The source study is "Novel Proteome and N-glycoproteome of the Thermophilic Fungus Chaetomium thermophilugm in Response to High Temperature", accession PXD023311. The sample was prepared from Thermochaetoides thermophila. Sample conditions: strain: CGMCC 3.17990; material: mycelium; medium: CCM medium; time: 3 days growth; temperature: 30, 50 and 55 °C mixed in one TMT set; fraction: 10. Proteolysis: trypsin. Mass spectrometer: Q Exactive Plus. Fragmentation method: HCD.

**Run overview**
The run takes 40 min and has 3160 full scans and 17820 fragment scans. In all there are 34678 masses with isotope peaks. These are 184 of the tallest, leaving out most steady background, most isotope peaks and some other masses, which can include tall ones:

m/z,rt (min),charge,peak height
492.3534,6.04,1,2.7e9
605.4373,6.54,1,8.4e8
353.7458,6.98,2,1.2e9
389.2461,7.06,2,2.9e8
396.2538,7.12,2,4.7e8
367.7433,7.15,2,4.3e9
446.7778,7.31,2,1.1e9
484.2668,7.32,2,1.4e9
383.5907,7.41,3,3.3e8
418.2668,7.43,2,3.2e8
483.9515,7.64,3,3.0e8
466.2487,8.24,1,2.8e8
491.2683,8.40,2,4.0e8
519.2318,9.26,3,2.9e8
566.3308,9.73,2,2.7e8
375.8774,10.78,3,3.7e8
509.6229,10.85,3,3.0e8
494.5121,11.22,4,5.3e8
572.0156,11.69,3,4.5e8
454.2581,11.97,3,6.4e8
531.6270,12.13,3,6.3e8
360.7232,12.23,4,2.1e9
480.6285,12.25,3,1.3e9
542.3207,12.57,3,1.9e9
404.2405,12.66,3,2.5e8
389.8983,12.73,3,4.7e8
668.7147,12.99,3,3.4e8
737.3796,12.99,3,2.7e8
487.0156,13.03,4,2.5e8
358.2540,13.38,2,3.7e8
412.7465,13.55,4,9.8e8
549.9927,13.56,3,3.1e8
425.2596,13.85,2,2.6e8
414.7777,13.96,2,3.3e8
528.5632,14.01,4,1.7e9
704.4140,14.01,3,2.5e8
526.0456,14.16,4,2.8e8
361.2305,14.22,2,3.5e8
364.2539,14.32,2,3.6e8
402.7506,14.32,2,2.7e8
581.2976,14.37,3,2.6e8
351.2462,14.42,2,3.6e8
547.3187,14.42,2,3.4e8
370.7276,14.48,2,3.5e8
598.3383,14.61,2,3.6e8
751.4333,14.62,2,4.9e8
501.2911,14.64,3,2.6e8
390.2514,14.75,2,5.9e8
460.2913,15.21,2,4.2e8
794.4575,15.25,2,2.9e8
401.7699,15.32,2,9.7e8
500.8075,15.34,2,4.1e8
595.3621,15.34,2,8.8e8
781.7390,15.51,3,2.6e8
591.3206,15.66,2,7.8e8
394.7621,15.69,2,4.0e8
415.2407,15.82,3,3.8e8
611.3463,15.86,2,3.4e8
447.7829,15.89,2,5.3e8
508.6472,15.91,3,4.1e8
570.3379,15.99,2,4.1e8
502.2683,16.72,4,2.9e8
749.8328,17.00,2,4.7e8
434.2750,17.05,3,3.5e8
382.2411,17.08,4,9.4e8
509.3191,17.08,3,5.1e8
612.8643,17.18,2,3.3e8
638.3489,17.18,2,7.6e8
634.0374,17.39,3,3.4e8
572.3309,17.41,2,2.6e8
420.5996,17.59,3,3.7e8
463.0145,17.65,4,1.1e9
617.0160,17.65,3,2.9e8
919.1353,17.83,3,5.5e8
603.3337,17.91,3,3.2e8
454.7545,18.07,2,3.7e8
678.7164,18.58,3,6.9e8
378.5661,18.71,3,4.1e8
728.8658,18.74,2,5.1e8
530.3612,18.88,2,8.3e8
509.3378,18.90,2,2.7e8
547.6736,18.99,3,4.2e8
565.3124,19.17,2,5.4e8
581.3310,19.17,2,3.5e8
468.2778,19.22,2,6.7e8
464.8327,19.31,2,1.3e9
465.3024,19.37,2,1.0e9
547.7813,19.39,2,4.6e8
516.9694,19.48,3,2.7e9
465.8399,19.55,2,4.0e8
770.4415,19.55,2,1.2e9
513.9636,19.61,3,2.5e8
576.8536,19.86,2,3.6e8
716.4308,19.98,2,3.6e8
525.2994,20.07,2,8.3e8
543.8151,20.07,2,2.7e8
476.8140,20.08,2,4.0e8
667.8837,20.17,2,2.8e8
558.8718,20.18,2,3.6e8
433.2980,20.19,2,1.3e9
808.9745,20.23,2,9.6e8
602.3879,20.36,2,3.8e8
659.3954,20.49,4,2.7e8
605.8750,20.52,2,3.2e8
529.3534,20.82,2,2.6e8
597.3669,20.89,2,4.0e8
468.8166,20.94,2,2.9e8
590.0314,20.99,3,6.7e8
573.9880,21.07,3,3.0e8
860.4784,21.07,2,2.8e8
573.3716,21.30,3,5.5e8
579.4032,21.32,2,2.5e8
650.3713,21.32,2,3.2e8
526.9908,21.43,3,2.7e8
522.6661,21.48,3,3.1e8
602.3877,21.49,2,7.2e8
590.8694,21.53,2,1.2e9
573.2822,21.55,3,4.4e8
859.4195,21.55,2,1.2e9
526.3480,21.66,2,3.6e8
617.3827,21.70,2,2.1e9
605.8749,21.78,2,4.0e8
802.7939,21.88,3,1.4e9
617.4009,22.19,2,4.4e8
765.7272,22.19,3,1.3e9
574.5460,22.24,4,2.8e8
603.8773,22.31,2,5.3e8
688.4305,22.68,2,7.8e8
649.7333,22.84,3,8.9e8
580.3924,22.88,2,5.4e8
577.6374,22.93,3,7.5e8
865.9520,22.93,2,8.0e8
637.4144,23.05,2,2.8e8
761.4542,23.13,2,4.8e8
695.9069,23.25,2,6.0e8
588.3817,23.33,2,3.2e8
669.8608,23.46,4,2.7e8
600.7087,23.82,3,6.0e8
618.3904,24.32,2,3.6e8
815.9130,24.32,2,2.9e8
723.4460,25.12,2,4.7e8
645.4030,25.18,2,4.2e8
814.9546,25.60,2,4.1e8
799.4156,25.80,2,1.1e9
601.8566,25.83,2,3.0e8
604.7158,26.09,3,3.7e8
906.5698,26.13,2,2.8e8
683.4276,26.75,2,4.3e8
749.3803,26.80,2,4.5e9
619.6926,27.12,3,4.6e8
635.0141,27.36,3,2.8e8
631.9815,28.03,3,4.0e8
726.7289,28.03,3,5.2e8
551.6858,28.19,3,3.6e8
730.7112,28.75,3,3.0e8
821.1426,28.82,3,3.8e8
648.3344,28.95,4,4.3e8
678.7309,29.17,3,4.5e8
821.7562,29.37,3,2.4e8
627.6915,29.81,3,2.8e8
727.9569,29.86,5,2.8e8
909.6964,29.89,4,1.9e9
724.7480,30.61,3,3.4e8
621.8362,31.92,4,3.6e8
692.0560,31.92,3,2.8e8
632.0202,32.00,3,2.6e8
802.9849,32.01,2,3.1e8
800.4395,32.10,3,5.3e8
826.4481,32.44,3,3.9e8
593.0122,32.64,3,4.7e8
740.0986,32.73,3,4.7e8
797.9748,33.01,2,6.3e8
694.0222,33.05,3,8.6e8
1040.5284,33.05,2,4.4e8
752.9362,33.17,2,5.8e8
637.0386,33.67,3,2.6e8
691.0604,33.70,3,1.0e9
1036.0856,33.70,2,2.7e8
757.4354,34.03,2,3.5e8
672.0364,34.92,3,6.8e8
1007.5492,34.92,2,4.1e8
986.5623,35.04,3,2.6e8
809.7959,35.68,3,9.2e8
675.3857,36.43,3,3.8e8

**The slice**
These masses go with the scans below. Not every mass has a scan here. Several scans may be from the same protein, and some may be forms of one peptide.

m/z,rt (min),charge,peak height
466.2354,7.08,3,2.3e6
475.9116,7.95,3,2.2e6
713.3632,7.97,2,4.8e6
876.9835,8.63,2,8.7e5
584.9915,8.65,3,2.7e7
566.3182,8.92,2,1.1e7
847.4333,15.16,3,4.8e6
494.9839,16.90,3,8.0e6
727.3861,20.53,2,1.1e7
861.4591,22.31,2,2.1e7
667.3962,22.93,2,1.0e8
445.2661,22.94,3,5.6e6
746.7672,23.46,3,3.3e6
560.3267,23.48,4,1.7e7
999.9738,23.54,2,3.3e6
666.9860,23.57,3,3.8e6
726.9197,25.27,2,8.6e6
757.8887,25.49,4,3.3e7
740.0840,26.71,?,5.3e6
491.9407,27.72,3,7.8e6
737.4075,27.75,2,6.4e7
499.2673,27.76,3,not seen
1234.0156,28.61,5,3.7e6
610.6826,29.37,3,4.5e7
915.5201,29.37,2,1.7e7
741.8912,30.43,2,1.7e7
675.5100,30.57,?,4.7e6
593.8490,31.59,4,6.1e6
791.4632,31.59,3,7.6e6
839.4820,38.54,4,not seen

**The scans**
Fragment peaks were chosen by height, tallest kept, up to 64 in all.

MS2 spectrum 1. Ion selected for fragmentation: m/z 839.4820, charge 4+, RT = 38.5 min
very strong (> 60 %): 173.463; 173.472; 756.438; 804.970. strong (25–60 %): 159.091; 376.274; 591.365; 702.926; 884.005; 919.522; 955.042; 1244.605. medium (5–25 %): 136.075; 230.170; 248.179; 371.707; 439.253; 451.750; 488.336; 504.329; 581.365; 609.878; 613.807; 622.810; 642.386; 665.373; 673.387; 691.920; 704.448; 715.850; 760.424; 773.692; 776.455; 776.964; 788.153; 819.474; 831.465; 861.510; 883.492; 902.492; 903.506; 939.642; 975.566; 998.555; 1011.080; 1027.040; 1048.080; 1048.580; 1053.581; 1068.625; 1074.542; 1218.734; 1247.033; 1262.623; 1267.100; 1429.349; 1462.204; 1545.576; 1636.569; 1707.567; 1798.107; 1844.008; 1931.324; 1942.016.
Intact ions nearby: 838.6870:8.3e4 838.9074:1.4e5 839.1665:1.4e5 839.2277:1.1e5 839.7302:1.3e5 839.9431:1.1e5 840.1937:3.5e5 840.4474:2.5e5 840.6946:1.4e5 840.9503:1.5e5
Peptide call: (tmt)-K(tmt)EELPEVVEPILDAIGMITDISQK(tmt) (prob. 99%)
Source protein: mevalonate kinase (CTHT_0065480, G0SG90, Chaetomium thermophilum)
Annotation:
ion	m/z
y1	376.274
y2	504.329
y3	591.365
y4	704.448
y5	819.474
y15	1844.008
b7++	642.386
b8++	691.920
b9++	756.438
b10++	804.970
b11++	861.510
b13++	975.566
b14++	1011.080
y6-NH3	903.506
internal LPEV	439.253
tag ion	230.170
Probably mixed in: (tmt)-AC(cam)IVSAAGDSTWAASAGFSVGADELK(tmt)K(tmt), charge 4, m/z 839.95; its peaks: b4 673.387, b5 760.424, b7 902.492, b9 1074.542, b11 1262.623

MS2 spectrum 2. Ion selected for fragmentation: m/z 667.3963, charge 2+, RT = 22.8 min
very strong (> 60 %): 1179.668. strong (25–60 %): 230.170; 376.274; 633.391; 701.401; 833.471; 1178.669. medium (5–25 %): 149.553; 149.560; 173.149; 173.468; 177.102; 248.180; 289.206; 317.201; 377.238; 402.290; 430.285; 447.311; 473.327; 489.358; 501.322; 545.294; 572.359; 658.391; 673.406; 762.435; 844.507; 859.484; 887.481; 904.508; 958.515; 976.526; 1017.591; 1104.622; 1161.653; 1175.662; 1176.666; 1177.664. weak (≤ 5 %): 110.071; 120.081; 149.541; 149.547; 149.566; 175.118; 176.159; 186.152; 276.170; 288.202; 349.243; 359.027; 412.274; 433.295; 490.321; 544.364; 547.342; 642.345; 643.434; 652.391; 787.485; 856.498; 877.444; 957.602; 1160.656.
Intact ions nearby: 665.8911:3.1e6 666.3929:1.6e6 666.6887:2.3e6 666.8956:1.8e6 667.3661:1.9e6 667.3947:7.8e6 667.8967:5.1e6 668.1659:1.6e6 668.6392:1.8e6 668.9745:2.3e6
Peptide call: (tmt)-SLAAEWAK(tmt) (prob. 99%)
Source protein: Uncharacterized protein (CTHT_0044120, G0S908, Chaetomium thermophilum)
Annotation:
ion	m/z
y1	376.274
y2	447.311
y3	633.391
y4	762.435
y5	833.471
y6	904.508
y7	1017.591
b1	317.201
b2	430.285
b3	501.322
b4	572.359
b5	701.401
b6	887.481
b7	958.515
b2-H2O	412.274
a1	289.206
a2	402.290
a3	473.327
a4	544.364
a5	673.406
a6	859.484
precursor-H2O++	658.391
tag ion	230.170

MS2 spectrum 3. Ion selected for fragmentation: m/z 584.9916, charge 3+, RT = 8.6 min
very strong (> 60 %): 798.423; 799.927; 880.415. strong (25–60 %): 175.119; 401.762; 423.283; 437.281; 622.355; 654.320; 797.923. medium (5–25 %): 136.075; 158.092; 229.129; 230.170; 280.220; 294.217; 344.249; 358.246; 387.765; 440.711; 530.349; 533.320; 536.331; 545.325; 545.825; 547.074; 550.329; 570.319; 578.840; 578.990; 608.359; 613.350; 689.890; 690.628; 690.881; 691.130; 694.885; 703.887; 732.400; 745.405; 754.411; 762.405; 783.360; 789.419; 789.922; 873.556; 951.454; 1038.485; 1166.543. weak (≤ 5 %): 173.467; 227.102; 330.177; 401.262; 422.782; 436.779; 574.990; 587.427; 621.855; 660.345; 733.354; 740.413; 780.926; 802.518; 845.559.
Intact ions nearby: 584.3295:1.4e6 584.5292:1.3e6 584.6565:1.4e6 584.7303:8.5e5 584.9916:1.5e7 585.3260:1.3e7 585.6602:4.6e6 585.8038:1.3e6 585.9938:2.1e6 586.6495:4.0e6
Peptide call: (tmt)-K(tmt)QSAPEGSYTAR (prob. 99%)
Source protein: Histidine biosynthesis trifunctional protein (CTHT_0060690, G0SF38, Chaetomium thermophilum)
Annotation:
ion	m/z
y1	175.119
y6	654.320
y7	783.360
y8	880.415
y8++	440.711
y9	951.454
y10	1038.485
y11	1166.543
b1	587.427
b1++	294.217
b2++	358.246
b3	802.518
b3++	401.762
b4	873.556
b4++	437.281
b6++	550.329
b7++	578.840
b8++	622.355
b9++	703.887
b10++	754.411
b11++	789.922
y1-NH3	158.092
y2-NH3	229.129
y3-NH3	330.177
b8-H2O++	613.350
b9-H2O++	694.885
b10-H2O++	745.405
b11-H2O++	780.926
a4	845.559
precursor-H2O+++	578.990
internal PE	227.102
imm Y	136.075
tag ion	230.170

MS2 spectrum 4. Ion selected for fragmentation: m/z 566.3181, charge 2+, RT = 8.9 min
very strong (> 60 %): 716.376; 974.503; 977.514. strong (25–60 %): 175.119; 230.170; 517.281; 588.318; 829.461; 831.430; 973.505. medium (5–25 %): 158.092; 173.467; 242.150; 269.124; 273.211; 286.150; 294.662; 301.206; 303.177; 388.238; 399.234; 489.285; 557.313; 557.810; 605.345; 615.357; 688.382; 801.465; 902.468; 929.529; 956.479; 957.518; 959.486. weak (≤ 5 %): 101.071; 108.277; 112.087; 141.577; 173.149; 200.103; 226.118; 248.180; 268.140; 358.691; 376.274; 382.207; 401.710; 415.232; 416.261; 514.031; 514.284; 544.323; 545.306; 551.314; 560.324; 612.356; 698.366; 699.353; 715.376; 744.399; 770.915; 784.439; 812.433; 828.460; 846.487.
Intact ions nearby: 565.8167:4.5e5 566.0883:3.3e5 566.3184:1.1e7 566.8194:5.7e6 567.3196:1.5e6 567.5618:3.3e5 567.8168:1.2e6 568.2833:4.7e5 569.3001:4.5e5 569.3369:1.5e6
Peptide call: (tmt)-ASEAQLQR (prob. 99%)
Source protein: mevalonate kinase (CTHT_0065480, G0SG90, Chaetomium thermophilum)
Annotation:
ion	m/z
y1	175.119
y2	303.177
y3	416.261
y4	544.323
y5	615.357
y6	744.399
y7	831.430
b1	301.206
b2	388.238
b3	517.281
b4	588.318
b5	716.376
b6	829.461
b7	957.518
y1-NH3	158.092
y2-NH3	286.150
y3-NH3	399.234
b5-H2O	698.366
b5-NH3	699.353
b6-NH3	812.433
a1	273.211
a3	489.285
a4	560.324
a5	688.382
a6	801.465
a7	929.529
precursor-H2O++	557.313
precursor-NH3++	557.810
internal AQ	200.103
internal QL	242.150
imm Q	101.071
imm R-NH3	112.087
tag ion	230.170

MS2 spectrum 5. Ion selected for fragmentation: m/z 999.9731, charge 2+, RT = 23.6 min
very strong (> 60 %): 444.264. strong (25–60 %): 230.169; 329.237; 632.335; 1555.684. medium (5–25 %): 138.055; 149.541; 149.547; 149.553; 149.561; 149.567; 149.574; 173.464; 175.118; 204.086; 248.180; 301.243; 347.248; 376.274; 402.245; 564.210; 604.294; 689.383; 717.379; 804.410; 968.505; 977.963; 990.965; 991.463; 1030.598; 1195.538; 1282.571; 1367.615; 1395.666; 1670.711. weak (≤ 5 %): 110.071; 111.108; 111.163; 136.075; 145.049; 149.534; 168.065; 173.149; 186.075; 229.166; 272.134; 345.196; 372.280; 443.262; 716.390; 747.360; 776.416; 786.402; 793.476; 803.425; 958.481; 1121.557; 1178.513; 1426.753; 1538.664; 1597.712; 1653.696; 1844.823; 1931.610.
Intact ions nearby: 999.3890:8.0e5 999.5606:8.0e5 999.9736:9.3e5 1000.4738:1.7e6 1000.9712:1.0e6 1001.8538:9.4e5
Peptide call: (tmt)-VN(deam)C(cam)ISPGYMDTELNR (prob. 99%)
Source protein: Uncharacterized protein (CTHT_0044120, G0S908, Chaetomium thermophilum)
Annotation:
ion	m/z
y1	175.118
y3	402.245
y5	632.335
y6	747.360
y10	1195.538
y11	1282.571
y12	1395.666
y13	1555.684
y14	1670.711
b1	329.237
b2	444.264
b3	604.294
b4	717.379
b5	804.410
b7	958.481
b8	1121.557
b10	1367.615
b12	1597.712
y2-NH3	272.134
y10-NH3	1178.513
y13-NH3	1538.664
y14-NH3	1653.696
b5-H2O	786.402
a1	301.243
a4	689.383
a5	776.416
precursor-H2O++	990.965
precursor-NH3++	991.463
internal PGYMD	564.210
imm Y	136.075
tag ion	230.169

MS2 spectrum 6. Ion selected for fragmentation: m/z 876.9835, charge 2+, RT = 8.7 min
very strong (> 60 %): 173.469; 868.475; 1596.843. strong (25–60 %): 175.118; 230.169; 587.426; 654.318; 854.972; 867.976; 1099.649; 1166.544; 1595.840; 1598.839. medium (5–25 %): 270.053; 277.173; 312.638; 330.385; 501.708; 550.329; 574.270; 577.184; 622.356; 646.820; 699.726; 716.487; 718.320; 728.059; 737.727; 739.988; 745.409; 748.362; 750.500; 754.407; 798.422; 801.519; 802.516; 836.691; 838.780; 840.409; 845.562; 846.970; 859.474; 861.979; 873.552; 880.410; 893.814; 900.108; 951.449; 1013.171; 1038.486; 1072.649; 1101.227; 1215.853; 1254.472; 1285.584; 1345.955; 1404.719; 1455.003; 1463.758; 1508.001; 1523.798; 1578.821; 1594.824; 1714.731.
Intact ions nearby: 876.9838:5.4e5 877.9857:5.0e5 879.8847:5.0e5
Same neutral mass as scan 3, at another charge and at about the same time. Recurring here: that scan's b8++, b10++, y1, y6, y8, y9, y10 and y11.
Peptide call: (tmt)-K(tmt)QSAPEGSYTAR (prob. 99%)
Source protein: Histidine biosynthesis trifunctional protein (CTHT_0060690, G0SF38, Chaetomium thermophilum)
Annotation:
ion	m/z
y1	175.118
y6	654.318
y8	880.410
y9	951.449
y10	1038.486
y11	1166.544
b1	587.426
b3	802.516
b4	873.552
b6	1099.649
b6++	550.329
b8++	622.356
b10++	754.407
b10-H2O++	745.409
a4	845.562
precursor-H2O++	867.976
precursor-NH3++	868.475
tag ion	230.169

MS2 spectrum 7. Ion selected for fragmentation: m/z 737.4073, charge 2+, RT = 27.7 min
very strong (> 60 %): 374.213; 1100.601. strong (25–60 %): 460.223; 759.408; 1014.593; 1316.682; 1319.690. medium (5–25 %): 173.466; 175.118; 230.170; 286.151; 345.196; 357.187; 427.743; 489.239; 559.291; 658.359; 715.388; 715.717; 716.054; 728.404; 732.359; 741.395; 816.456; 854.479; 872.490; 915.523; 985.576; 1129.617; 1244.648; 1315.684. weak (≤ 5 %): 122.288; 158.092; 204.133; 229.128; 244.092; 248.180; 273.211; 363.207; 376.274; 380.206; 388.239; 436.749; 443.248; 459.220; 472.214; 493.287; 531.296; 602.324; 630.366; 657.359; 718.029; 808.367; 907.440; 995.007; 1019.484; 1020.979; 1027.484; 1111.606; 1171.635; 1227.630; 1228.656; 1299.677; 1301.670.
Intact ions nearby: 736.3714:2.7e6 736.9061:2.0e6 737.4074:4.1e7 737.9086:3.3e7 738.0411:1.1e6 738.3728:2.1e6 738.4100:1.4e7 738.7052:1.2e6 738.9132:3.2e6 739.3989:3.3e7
Peptide call: (tmt)-DDVVTLLDAGAR (prob. 99%)
Source protein: Histidine biosynthesis trifunctional protein (CTHT_0060690, G0SF38, Chaetomium thermophilum)
Annotation:
ion	m/z
y1	175.118
y4	374.213
y5	489.239
y6	602.324
y8	816.456
y9	915.523
y10	1014.593
y11	1129.617
b1	345.196
b2	460.223
b3	559.291
b4	658.359
b5	759.408
b6	872.490
b7	985.576
b8	1100.601
b9	1171.635
b10	1228.656
y1-NH3	158.092
y2-NH3	229.128
y3-NH3	286.151
y4-NH3	357.187
y5-NH3	472.214
y11-H2O	1111.606
b5-H2O	741.395
b6-H2O	854.479
a3	531.296
a4	630.366
precursor-H2O++	728.404
internal DAG	244.092
internal TLLD	443.248
tag ion	230.170

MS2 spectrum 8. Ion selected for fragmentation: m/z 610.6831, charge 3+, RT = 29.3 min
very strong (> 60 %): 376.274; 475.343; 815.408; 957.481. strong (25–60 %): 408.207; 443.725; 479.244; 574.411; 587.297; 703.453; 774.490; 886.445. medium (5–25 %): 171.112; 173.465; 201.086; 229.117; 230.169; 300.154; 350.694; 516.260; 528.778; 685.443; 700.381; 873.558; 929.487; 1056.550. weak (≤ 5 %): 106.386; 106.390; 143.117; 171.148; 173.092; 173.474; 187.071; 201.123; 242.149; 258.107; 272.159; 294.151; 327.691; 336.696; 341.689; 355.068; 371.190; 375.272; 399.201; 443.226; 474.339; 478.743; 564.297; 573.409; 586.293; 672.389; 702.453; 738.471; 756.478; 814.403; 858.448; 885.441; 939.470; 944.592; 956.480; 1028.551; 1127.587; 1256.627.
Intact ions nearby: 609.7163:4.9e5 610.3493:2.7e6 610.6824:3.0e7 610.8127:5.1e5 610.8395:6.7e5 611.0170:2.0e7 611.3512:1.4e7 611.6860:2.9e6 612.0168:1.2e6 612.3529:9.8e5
Peptide call: (tmt)-NGDAIDAAVAEVVK(tmt) (prob. 99%)
Source protein: Uncharacterized protein (CTHT_0044120, G0S908, Chaetomium thermophilum)
Annotation:
ion	m/z
y1	376.274
y2	475.343
y3	574.411
y4	703.453
y5	774.490
y6	873.558
y7	944.592
b3	516.260
b4	587.297
b5	700.381
b6	815.408
b7	886.445
b8	957.481
b9	1056.550
b10	1127.587
b11	1256.627
y4-H2O	685.443
y5-H2O	756.478
b8-H2O	939.470
a5	672.389
a7	858.448
a8	929.487
a9	1028.551
internal AV-CO	143.117
internal AV	171.112
internal AE-CO	173.092
internal DA	187.071
internal AE	201.086
internal ID-CO	201.123
internal ID	229.117
internal AAV	242.149
internal DAA	258.107
internal DAI	300.154
internal AIDA	371.190
tag ion	230.169

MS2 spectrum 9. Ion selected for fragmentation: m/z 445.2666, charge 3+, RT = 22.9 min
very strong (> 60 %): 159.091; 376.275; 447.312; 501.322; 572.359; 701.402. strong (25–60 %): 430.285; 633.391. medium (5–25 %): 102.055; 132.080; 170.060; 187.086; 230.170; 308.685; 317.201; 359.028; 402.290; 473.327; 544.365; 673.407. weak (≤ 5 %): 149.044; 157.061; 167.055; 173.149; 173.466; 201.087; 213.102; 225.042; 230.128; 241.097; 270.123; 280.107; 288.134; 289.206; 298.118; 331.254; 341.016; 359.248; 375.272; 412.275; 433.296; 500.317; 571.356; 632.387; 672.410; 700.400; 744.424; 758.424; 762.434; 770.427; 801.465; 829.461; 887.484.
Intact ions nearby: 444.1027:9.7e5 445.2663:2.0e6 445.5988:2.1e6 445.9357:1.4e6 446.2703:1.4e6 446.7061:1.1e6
The same neutral mass as scan 2, at another charge and at about the same time. Recurring here: that scan's b3, b4, b5, b6, y1, y2, y3 and y4.
Peptide call: (tmt)-SLAAEWAK(tmt) (prob. 99%)
Source protein: Uncharacterized protein (CTHT_0044120, G0S908, Chaetomium thermophilum)
Annotation:
ion	m/z
y1	376.275
y2	447.312
y3	633.391
y4	762.434
b1	317.201
b2	430.285
b3	501.322
b4	572.359
b5	701.402
b6	887.484
y1-NH3	359.248
y3-NH3++	308.685
y4-H2O	744.424
b2-H2O	412.275
a1	289.206
a2	402.290
a3	473.327
a4	544.365
a5	673.407
internal AE	201.087
imm E	102.055
imm W	159.091
tag ion	230.170

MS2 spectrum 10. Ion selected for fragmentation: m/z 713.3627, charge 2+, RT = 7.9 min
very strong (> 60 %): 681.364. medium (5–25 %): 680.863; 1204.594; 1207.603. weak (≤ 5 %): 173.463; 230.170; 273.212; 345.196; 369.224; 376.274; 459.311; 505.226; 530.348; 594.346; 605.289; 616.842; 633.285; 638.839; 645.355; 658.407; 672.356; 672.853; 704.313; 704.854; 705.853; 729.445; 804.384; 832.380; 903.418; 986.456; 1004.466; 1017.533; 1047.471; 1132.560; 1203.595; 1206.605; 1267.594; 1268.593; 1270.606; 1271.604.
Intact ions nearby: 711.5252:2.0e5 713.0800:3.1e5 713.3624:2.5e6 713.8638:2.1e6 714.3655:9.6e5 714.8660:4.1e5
Peptide call: (tmt)-DC(cam)QAQAM(ox)K(tmt) (prob. 90%)
Source protein: CCHC-type domain-containing protein (CTHT_0047210, G0S9U5, Chaetomium thermophilum)
Annotation:
ion	m/z
y1	376.274
y3	594.346
b1	345.196
b2	505.226
b3	633.285
b5	832.380
b6	903.418
y2-CH4SO	459.311
y3-CH4SO	530.348
y4-CH4SO	658.407
y5-CH4SO	729.445
y7-CH4SO	1017.533
b7-CH4SO	986.456
a3	605.289
a5	804.384
precursor-CH4SO++	681.364
precursor-NH3++	704.854
tag ion	230.170

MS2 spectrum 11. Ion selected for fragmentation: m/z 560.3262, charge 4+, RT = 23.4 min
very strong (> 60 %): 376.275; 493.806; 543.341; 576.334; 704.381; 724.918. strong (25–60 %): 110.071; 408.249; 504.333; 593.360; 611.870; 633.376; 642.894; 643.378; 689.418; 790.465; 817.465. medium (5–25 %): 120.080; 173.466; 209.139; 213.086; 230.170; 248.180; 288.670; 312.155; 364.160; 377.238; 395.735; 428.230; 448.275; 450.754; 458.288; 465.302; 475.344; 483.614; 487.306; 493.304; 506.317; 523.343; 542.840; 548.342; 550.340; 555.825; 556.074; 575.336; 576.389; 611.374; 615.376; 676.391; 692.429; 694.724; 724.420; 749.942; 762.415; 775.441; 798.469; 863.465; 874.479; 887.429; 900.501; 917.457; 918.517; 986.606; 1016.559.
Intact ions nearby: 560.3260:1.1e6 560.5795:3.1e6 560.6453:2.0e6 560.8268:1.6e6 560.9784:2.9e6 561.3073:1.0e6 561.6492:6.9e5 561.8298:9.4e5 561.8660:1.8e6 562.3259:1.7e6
Peptide call: (tmt)-LYHPDVVSLIEPNRK(tmt) (prob. 90%)
Source protein: 5-methyltetrahydropteroyltriglutamate-homocysteine S-methyltransferase-like protein (CTHT_0007760, G0RYS8, Chaetomium thermophilum)
Annotation:
ion	m/z
y1	376.275
y6++	493.304
y8++	593.360
y9++	642.894
y10++	692.429
y11++	749.942
y12++	798.469
b2	506.317
b3	643.378
b5++	428.230
a3	615.376
precursor-H2O++++	555.825
precursor-NH3++++	556.074
internal PDV	312.155
imm H	110.071
tag ion	230.170

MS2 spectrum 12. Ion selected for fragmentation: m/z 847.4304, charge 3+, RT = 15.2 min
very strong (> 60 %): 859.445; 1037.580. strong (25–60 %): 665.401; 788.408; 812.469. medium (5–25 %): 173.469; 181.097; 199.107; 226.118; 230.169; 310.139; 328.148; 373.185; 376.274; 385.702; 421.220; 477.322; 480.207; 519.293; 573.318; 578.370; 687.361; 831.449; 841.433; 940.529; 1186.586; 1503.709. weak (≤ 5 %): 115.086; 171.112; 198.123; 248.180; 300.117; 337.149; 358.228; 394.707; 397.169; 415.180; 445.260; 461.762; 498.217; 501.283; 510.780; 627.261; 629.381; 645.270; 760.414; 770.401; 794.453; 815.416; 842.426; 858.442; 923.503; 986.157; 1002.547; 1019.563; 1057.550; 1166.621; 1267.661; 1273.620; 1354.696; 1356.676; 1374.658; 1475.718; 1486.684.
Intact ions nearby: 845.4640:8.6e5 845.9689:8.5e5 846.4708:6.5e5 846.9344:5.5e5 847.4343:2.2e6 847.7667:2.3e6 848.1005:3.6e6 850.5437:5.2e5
Peptide call: (tmt)-QSQNTAPTESTEPQFSTTK(tmt) (prob. 99%)
Source protein: UBL3-like ubiquitin domain-containing protein (CTHT_0039510, G0S4A8, Chaetomium thermophilum)
Annotation:
ion	m/z
y1	376.274
y2	477.322
y3	578.370
y4	665.401
y5	812.469
y6	940.529
y7	1037.580
y7++	519.293
y8	1166.621
y9	1267.661
y10	1354.696
y13++	841.433
b1	358.228
b2	445.260
b3	573.318
b4	687.361
b5	788.408
b6	859.445
b8	1057.550
b9	1186.586
b10	1273.620
b11	1374.658
b12	1503.709
y5-H2O	794.453
y6-NH3	923.503
y6-H2O++	461.762
y7-H2O	1019.563
y7-NH3++	510.780
b5-H2O	770.401
b6-NH3	842.426
b12-NH3	1486.684
a5	760.414
a6	831.449
a12	1475.718
internal PT-CO	171.112
internal PT-H2O	181.097
internal PQ-CO	198.123
internal PT	199.107
internal PQ	226.118
internal PTE-H2O	310.139
internal PTE	328.148
internal PQF	373.185
internal PTES	415.180
internal PTESTE	645.270
tag ion	230.169

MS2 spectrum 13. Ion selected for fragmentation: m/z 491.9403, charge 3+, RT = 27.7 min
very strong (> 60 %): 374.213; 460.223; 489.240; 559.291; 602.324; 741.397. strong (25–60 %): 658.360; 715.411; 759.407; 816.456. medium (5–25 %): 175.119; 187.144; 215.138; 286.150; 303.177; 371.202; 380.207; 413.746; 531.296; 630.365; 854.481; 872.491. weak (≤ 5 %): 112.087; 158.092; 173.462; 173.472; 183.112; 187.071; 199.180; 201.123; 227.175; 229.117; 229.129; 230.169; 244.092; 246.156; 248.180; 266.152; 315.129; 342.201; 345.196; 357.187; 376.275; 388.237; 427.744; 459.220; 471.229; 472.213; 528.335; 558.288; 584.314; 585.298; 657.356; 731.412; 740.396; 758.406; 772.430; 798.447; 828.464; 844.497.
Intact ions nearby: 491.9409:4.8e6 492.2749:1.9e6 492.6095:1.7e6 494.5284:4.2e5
The same neutral mass as scan 7, in a different charge state and at about the same time. The peaks in common include that scan's b4, b5, b6, y1, y4, y5, y6 and y8.
Peptide call: (tmt)-DDVVTLLDAGAR (prob. 99%)
Source protein: Histidine biosynthesis trifunctional protein (CTHT_0060690, G0SF38, Chaetomium thermophilum)
Annotation:
ion	m/z
y1	175.119
y2	246.156
y3	303.177
y4	374.213
y5	489.240
y6	602.324
y7	715.411
y8	816.456
b1	345.196
b2	460.223
b3	559.291
b4	658.360
b5	759.407
b6	872.491
y1-NH3	158.092
y2-NH3	229.129
y3-NH3	286.150
y4-NH3	357.187
y5-H2O	471.229
y5-NH3	472.213
y6-H2O	584.314
y6-NH3	585.298
y8-H2O	798.447
b5-H2O	741.397
b6-H2O	854.481
a3	531.296
a4	630.365
a5	731.412
a6	844.497
internal VT-H2O	183.112
internal DA	187.071
internal TL-CO	187.144
internal LL-CO	199.180
internal VT	201.123
internal TL	215.138
internal LL	227.175
internal LD	229.117
internal DAG	244.092
internal DAGA	315.129
internal LLD	342.201
imm R-NH3	112.087
tag ion	230.169

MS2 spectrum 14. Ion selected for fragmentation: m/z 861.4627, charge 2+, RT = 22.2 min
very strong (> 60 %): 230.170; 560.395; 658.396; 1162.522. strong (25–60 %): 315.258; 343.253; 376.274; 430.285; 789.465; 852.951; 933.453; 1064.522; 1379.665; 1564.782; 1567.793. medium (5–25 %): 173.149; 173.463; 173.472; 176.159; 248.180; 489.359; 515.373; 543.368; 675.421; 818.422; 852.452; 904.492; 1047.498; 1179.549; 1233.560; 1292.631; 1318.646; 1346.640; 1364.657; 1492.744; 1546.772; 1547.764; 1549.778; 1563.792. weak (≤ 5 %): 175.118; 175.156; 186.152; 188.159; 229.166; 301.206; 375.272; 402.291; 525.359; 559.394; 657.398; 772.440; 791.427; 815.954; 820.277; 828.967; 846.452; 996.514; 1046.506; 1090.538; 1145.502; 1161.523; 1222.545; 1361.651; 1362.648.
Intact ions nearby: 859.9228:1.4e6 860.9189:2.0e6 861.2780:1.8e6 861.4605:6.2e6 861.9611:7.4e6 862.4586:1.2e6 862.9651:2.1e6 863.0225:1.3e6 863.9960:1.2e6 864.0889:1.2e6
Peptide call: (tmt)-ISLDC(cam)DNDALK(tmt) (prob. 99%)
Source protein: Histidine biosynthesis trifunctional protein (CTHT_0060690, G0SF38, Chaetomium thermophilum)
Annotation:
ion	m/z
y1	376.274
y2	489.359
y3	560.395
y4	675.421
y5	789.465
y6	904.492
y7	1064.522
y8	1179.549
y9	1292.631
y10	1379.665
b1	343.253
b2	430.285
b3	543.368
b4	658.396
b5	818.422
b6	933.453
b7	1047.498
b8	1162.522
b9	1233.560
b10	1346.640
y5-NH3	772.440
y7-H2O	1046.506
y10-H2O	1361.651
y10-NH3	1362.648
b3-H2O	525.359
b8-NH3	1145.502
a1	315.258
a2	402.291
a3	515.373
a10	1318.646
precursor-H2O++	852.452
precursor-NH3++	852.951
tag ion	230.170

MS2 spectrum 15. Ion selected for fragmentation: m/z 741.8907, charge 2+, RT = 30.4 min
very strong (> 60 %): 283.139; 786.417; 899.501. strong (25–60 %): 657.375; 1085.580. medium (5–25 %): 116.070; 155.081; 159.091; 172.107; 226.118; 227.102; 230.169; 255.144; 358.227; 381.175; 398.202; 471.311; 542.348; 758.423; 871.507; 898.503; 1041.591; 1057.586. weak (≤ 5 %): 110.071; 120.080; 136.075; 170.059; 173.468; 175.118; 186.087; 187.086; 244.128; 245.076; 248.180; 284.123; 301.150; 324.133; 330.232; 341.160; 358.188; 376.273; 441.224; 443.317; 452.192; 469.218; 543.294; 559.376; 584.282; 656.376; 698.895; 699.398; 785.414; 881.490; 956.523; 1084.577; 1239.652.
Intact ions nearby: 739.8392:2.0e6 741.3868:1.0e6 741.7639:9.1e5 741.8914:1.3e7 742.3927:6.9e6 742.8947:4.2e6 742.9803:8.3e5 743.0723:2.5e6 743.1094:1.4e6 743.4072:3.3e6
Peptide call: (tmt)-QIADEIWPGQP (prob. 99%)
Source protein: 5-methyltetrahydropteroyltriglutamate-homocysteine S-methyltransferase-like protein (CTHT_0007760, G0RYS8, Chaetomium thermophilum)
Annotation:
ion	m/z
y1	116.070
y2	244.128
y3	301.150
y4	398.202
y5	584.282
b1	358.227
b2	471.311
b3	542.348
b4	657.375
b5	786.417
b6	899.501
b7	1085.580
b9	1239.652
y2-H2O	226.118
y2-NH3	227.102
y3-H2O	283.139
y3-NH3	284.123
y4-NH3	381.175
b6-H2O	881.490
a1	330.232
a2	443.317
a5	758.423
a6	871.507
a7	1057.586
internal PG	155.081
internal GQ	186.087
internal DE	245.076
internal WPG	341.160
internal WPGQ	469.218
imm W	159.091
tag ion	230.169

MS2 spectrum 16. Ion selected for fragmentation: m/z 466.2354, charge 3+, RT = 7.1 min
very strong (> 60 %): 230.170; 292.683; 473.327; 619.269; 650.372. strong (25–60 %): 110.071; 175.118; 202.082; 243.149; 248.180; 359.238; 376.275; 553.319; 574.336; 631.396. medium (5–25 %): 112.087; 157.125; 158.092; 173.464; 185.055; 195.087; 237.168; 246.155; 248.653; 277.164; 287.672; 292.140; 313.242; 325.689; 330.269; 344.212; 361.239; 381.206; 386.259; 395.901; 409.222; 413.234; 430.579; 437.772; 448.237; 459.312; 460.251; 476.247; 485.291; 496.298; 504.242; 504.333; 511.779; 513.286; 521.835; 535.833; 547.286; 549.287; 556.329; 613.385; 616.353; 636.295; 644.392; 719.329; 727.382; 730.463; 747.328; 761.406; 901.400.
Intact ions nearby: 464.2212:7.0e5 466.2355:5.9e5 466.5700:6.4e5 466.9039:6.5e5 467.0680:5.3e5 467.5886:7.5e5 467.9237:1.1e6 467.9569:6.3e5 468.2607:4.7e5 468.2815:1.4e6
Peptide call: (tmt)-NC(cam)DQPGHLAR (prob. 99%)
Source protein: CCHC-type domain-containing protein (CTHT_0047210, G0S9U5, Chaetomium thermophilum)
Annotation:
ion	m/z
y1	175.118
y2	246.155
y3	359.238
y4	496.298
y4++	248.653
y5	553.319
y5++	277.164
y6	650.372
y6++	325.689
b1	344.212
b2	504.242
b3	619.269
b4	747.328
b6	901.400
y1-NH3	158.092
y7-NH3	761.406
y7-NH3++	381.206
a2	476.247
a4	719.329
internal PGH	292.140
imm H	110.071
imm R-NH3	112.087
tag ion	230.170

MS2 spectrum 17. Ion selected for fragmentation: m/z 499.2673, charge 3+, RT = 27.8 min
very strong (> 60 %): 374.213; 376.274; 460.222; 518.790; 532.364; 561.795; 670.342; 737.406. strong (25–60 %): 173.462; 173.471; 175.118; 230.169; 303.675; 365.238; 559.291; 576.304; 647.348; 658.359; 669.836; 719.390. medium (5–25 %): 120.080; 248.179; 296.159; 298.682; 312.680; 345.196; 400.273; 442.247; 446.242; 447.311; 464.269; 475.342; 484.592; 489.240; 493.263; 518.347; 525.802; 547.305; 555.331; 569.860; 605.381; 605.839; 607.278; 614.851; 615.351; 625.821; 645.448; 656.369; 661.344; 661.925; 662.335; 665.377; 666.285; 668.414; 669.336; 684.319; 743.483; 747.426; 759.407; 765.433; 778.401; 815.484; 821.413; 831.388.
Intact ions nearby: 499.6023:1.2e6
Relative to scan 7, the neutral mass is about 21.98 Da heavier. The peaks in common include that scan's b1, b2, b3, b4, b5, y1 and y4.
Peptide call: (tmt)-DDVVTLLDAGAR plus a sodium ion in place of a proton (+21.982 Da), site not determined (prob. 90%)
Source protein: Histidine biosynthesis trifunctional protein (CTHT_0060690, G0SF38, Chaetomium thermophilum)
Annotation:
ion	m/z
y1	175.118
y4	374.213
y10++	518.790
y11++	576.304
b1	345.196
b2	460.222
b3	559.291
b4	658.359
b5	759.407
y6-NH3	607.278
y8-NH3	821.413
precursor-H2O+++	493.263
tag ion	230.169

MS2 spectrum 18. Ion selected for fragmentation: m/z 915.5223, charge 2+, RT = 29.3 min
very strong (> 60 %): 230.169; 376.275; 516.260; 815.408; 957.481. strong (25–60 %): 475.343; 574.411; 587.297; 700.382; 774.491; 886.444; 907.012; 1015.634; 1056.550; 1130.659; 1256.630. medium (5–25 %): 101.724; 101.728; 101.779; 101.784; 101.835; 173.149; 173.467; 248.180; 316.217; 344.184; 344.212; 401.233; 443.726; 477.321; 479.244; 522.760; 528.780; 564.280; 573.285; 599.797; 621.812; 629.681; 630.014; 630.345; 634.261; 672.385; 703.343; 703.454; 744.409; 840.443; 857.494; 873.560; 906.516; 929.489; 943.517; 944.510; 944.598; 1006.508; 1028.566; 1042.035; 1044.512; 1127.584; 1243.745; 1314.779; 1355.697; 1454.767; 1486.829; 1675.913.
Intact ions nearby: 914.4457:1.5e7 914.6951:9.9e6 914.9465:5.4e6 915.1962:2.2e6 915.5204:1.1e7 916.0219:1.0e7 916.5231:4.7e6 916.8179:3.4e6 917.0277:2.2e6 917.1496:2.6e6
Same neutral mass as scan 8, in a different charge state and at about the same time. The peaks in common include that scan's b11, y1, y2, y3, y4, y5, y6 and y7.
Peptide call: (tmt)-NGDAIDAAVAEVVK(tmt) (prob. 99%)
Source protein: Uncharacterized protein (CTHT_0044120, G0S908, Chaetomium thermophilum)
Annotation:
ion	m/z
y1	376.275
y2	475.343
y3	574.411
y4	703.454
y5	774.491
y6	873.560
y7	944.598
y8	1015.634
y9	1130.659
y10	1243.745
y11	1314.779
y13	1486.829
b1	344.212
b2	401.233
b3	516.260
b4	587.297
b5	700.382
b6	815.408
b7	886.444
b8	957.481
b9	1056.550
b10	1127.584
b11	1256.630
b12	1355.697
b13	1454.767
a1	316.217
a5	672.385
a8	929.489
precursor-H2O++	906.516
precursor-NH3++	907.012
tag ion	230.169

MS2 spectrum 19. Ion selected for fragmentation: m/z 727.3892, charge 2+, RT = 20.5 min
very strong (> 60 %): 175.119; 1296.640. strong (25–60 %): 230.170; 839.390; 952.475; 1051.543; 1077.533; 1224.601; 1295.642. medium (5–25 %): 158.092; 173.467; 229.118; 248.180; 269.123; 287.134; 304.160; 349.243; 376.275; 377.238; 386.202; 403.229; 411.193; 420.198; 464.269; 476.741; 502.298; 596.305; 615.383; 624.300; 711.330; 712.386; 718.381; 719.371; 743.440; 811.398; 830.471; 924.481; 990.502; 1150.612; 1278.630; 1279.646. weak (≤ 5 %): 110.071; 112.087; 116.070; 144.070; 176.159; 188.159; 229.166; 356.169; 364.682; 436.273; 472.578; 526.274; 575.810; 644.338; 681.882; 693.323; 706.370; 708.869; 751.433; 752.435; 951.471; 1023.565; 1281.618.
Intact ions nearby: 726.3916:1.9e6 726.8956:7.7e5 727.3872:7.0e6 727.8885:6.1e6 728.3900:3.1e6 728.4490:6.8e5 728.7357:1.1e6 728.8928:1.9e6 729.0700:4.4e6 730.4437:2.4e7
Peptide call: (tmt)-FSC(cam)SQLVVER (prob. 90%)
Source protein: CBM1 domain-containing protein (CTHT_0021880, G0S3N4, Chaetomium thermophilum)
Annotation:
ion	m/z
y1	175.119
y2	304.160
y3	403.229
y4	502.298
y5	615.383
y6	743.440
y7	830.471
y8	990.502
y9	1077.533
b1	377.238
b2	464.269
b3	624.300
b4	711.330
b5	839.390
b6	952.475
b7	1051.543
b8	1150.612
b9	1279.646
y1-NH3	158.092
y2-NH3	287.134
y3-NH3	386.202
b4-H2O	693.323
a1	349.243
a2	436.273
a3	596.305
a5	811.398
a6	924.481
precursor-H2O++	718.381
internal VE	229.118
imm R-NH3	112.087
tag ion	230.170

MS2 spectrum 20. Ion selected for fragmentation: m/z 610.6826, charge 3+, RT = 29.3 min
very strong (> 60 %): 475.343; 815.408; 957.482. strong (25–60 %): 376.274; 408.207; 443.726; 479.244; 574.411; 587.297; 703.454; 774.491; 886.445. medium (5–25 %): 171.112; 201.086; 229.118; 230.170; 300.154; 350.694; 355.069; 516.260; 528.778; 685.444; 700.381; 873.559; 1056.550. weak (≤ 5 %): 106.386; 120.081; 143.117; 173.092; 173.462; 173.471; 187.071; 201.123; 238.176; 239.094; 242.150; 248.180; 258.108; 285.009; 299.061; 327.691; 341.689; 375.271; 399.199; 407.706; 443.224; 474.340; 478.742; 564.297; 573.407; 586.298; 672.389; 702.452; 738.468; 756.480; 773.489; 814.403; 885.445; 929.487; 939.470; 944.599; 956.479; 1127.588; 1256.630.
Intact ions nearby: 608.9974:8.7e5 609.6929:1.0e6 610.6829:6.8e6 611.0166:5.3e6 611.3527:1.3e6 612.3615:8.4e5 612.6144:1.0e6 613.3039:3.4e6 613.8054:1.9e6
Same precursor as scan 8 and at about the same time. Recurring here: scan 8's b11, y1, y2, y3, y4, y5, y6 and y7.
Peptide call: (tmt)-NGDAIDAAVAEVVK(tmt) (prob. 99%)
Source protein: Uncharacterized protein (CTHT_0044120, G0S908, Chaetomium thermophilum)
Annotation:
ion	m/z
y1	376.274
y2	475.343
y2++	238.176
y3	574.411
y4	703.454
y5	774.491
y6	873.559
y7	944.599
b3	516.260
b4	587.297
b5	700.381
b6	815.408
b7	886.445
b8	957.482
b9	1056.550
b10	1127.588
b11	1256.630
y4-H2O	685.444
y5-H2O	756.480
b8-H2O	939.470
a5	672.389
a8	929.487
internal AV-CO	143.117
internal AV	171.112
internal AE-CO	173.092
internal DA	187.071
internal AE	201.086
internal ID-CO	201.123
internal ID	229.118
internal AAV	242.150
internal DAA	258.108
internal DAI	300.154
tag ion	230.170

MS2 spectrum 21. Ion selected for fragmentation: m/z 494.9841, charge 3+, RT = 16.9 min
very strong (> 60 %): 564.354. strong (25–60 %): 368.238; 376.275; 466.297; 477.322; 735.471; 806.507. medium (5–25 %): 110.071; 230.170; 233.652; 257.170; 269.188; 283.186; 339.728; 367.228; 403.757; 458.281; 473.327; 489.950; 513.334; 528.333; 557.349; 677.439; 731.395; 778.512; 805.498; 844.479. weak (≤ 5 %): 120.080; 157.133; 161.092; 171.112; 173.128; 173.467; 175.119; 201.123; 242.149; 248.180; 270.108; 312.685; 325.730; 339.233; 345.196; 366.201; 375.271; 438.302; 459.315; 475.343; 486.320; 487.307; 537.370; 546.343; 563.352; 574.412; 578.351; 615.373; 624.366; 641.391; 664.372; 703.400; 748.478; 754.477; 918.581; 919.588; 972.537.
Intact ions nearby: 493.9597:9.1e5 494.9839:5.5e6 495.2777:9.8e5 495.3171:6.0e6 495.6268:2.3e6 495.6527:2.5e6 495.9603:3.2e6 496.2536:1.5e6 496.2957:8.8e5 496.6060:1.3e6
Peptide call: (tmt)-HVVIGAISTK(tmt) (prob. 99%)
Source protein: 5-methyltetrahydropteroyltriglutamate-homocysteine S-methyltransferase-like protein (CTHT_0007760, G0RYS8, Chaetomium thermophilum)
Annotation:
ion	m/z
y1	376.275
y2	477.322
y3	564.354
y4	677.439
y5	748.478
y6	805.498
y7	918.581
b1	367.228
b2	466.297
b2++	233.652
b3++	283.186
b4++	339.728
b5	735.471
b5++	368.238
b6	806.507
b6++	403.757
b7	919.588
y2-H2O	459.315
y3-H2O	546.343
a1	339.233
a2	438.302
a3	537.370
a6	778.512
internal IG	171.112
internal IS-CO	173.128
internal IS	201.123
internal IGA	242.149
imm H	110.071
tag ion	230.170

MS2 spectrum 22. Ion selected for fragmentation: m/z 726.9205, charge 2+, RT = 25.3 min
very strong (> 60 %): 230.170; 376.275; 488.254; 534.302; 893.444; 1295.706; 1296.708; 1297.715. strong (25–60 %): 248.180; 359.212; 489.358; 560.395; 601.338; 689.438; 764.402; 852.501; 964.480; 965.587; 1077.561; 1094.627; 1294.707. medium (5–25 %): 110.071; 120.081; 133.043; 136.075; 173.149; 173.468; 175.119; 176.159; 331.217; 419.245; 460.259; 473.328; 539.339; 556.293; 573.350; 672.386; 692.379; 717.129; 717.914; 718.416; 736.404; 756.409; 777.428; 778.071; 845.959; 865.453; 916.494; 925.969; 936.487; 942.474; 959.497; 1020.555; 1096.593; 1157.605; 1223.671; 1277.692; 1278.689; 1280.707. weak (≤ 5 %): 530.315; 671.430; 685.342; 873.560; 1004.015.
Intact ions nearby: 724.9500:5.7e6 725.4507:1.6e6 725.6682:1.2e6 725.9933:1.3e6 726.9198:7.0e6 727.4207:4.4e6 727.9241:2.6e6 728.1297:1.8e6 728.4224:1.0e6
Peptide call: (tmt)-EELYEALK(tmt) (prob. 99%)
Source protein: Histidine biosynthesis trifunctional protein (CTHT_0060690, G0SF38, Chaetomium thermophilum)
Annotation:
ion	m/z
y1	376.275
y2	489.358
y3	560.395
y4	689.438
y5	852.501
y6	965.587
y7	1094.627
b1	359.212
b2	488.254
b3	601.338
b4	764.402
b5	893.444
b6	964.480
b7	1077.561
y4-H2O	671.430
a1	331.217
a2	460.259
a4	736.404
a5	865.453
a6	936.487
precursor-H2O++	717.914
imm Y	136.075
tag ion	230.170
precursor-H2O++ iso1	718.416

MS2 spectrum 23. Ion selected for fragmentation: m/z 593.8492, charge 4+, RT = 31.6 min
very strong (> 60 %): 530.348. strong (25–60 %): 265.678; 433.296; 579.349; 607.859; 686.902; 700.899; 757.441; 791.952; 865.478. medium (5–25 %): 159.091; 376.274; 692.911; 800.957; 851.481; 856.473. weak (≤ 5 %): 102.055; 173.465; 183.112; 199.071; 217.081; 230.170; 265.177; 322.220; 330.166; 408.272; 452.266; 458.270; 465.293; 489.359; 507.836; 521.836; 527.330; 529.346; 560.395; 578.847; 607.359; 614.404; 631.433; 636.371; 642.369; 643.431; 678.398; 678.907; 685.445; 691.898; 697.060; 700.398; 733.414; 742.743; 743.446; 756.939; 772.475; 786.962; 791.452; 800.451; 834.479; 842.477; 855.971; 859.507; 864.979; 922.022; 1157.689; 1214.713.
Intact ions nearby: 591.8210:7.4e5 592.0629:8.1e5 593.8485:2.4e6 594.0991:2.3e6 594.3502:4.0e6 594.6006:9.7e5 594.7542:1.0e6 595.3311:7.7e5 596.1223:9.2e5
Peptide call: (tmt)-VK(tmt)ENIDGWLSELPGK(tmt) (prob. 99%)
Source protein: CBM1 domain-containing protein (CTHT_0021880, G0S3N4, Chaetomium thermophilum)
Annotation:
ion	m/z
y1	376.274
y2	433.296
y3	530.348
y3++	265.678
y4	643.431
y4++	322.220
y5	772.475
y6	859.507
b3++	408.272
b4++	465.293
b5++	521.836
b6	1157.689
b6++	579.349
b7	1214.713
b7++	607.859
b8++	700.899
b9++	757.441
b10++	800.957
b11++	865.478
b12++	922.022
y6-NH3	842.477
b8-H2O++	691.898
b10-H2O++	791.952
b11-H2O++	856.473
internal SE-H2O	199.071
internal SE	217.081
internal LSE	330.166
imm E	102.055
imm W	159.091
tag ion	230.170

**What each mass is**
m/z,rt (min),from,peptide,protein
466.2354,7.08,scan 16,(tmt)-NC(cam)DQPGHLAR,CCHC-type domain-containing protein (G0S9U5)
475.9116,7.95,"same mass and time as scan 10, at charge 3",(tmt)-DC(cam)QAQAM(ox)K(tmt),CCHC-type domain-containing protein (G0S9U5)
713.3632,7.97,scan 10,(tmt)-DC(cam)QAQAM(ox)K(tmt),CCHC-type domain-containing protein (G0S9U5)
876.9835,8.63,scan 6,(tmt)-K(tmt)QSAPEGSYTAR,Histidine biosynthesis trifunctional protein (G0SF38)
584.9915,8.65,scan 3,(tmt)-K(tmt)QSAPEGSYTAR,Histidine biosynthesis trifunctional protein (G0SF38)
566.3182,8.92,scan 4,(tmt)-ASEAQLQR,mevalonate kinase (G0SG90)
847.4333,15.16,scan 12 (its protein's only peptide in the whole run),(tmt)-QSQNTAPTESTEPQFSTTK(tmt),UBL3-like ubiquitin domain-containing protein (G0S4A8) (rests on one peptide)
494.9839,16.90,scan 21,(tmt)-HVVIGAISTK(tmt),5-methyltetrahydropteroyltriglutamate-homocysteine S-methyltransferase-like protein (G0RYS8)
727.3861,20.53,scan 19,(tmt)-FSC(cam)SQLVVER,CBM1 domain-containing protein (G0S3N4)
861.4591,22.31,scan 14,(tmt)-ISLDC(cam)DNDALK(tmt),Histidine biosynthesis trifunctional protein (G0SF38)
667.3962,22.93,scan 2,(tmt)-SLAAEWAK(tmt),Uncharacterized protein (G0S908)
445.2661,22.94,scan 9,(tmt)-SLAAEWAK(tmt),Uncharacterized protein (G0S908)
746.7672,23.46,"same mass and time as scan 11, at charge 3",(tmt)-LYHPDVVSLIEPNRK(tmt),5-methyltetrahydropteroyltriglutamate-homocysteine S-methyltransferase-like protein (G0RYS8)
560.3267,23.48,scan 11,(tmt)-LYHPDVVSLIEPNRK(tmt),5-methyltetrahydropteroyltriglutamate-homocysteine S-methyltransferase-like protein (G0RYS8)
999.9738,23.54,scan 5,(tmt)-VN(deam)C(cam)ISPGYMDTELNR,Uncharacterized protein (G0S908)
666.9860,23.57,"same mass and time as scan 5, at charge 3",(tmt)-VN(deam)C(cam)ISPGYMDTELNR,Uncharacterized protein (G0S908)
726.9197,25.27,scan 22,(tmt)-EELYEALK(tmt),Histidine biosynthesis trifunctional protein (G0SF38)
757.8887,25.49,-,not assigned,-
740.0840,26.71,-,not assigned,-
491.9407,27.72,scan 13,(tmt)-DDVVTLLDAGAR,Histidine biosynthesis trifunctional protein (G0SF38)
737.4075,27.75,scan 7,(tmt)-DDVVTLLDAGAR,Histidine biosynthesis trifunctional protein (G0SF38)
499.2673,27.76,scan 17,"(tmt)-DDVVTLLDAGAR and a sodium ion in place of a proton (+21.982 Da), position not fixed by the fragments",Histidine biosynthesis trifunctional protein (G0SF38)
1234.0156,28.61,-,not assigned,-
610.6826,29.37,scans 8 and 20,(tmt)-NGDAIDAAVAEVVK(tmt),Uncharacterized protein (G0S908)
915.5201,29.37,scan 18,(tmt)-NGDAIDAAVAEVVK(tmt),Uncharacterized protein (G0S908)
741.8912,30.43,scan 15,(tmt)-QIADEIWPGQP,5-methyltetrahydropteroyltriglutamate-homocysteine S-methyltransferase-like protein (G0RYS8)
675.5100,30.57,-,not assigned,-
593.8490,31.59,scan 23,(tmt)-VK(tmt)ENIDGWLSELPGK(tmt),CBM1 domain-containing protein (G0S3N4)
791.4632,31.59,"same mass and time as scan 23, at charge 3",(tmt)-VK(tmt)ENIDGWLSELPGK(tmt),CBM1 domain-containing protein (G0S3N4)
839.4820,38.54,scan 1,(tmt)-K(tmt)EELPEVVEPILDAIGMITDISQK(tmt),mevalonate kinase (G0SG90)

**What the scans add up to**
- Scans 1 and 4: 2 peptides of mevalonate kinase (CTHT_0065480, G0SG90, Chaetomium thermophilum). These scans cover residues 423-446 and 480-487 of its 672 residues.
- Scans 2, 5, 8, 9, 18 and 20: 3 peptides of Uncharacterized protein (CTHT_0044120, G0S908, Chaetomium thermophilum). These scans cover residues 147-160, 253-260 and 265-279 of its 334 residues.
- Scans 3, 6, 7, 13, 14, 17 and 22: 4 peptides of Histidine biosynthesis trifunctional protein (CTHT_0060690, G0SF38, Chaetomium thermophilum). These scans cover residues 73-84, 265-275, 310-321 and 443-450 of its 869 residues.
- Scans 10 and 16: 2 peptides of CCHC-type domain-containing protein (CTHT_0047210, G0S9U5, Chaetomium thermophilum). These scans cover residues 43-52 and 96-103 of its 156 residues.
- Scans 11, 15 and 21: 3 peptides of 5-methyltetrahydropteroyltriglutamate-homocysteine S-methyltransferase-like protein (CTHT_0007760, G0RYS8, Chaetomium thermophilum). These scans cover residues 94-108, 315-324 and 391-401 of its 401 residues.
- Scans 19 and 23: 2 peptides of CBM1 domain-containing protein (CTHT_0021880, G0S3N4, Chaetomium thermophilum). These scans cover residues 27-36 and 324-338 of its 408 residues.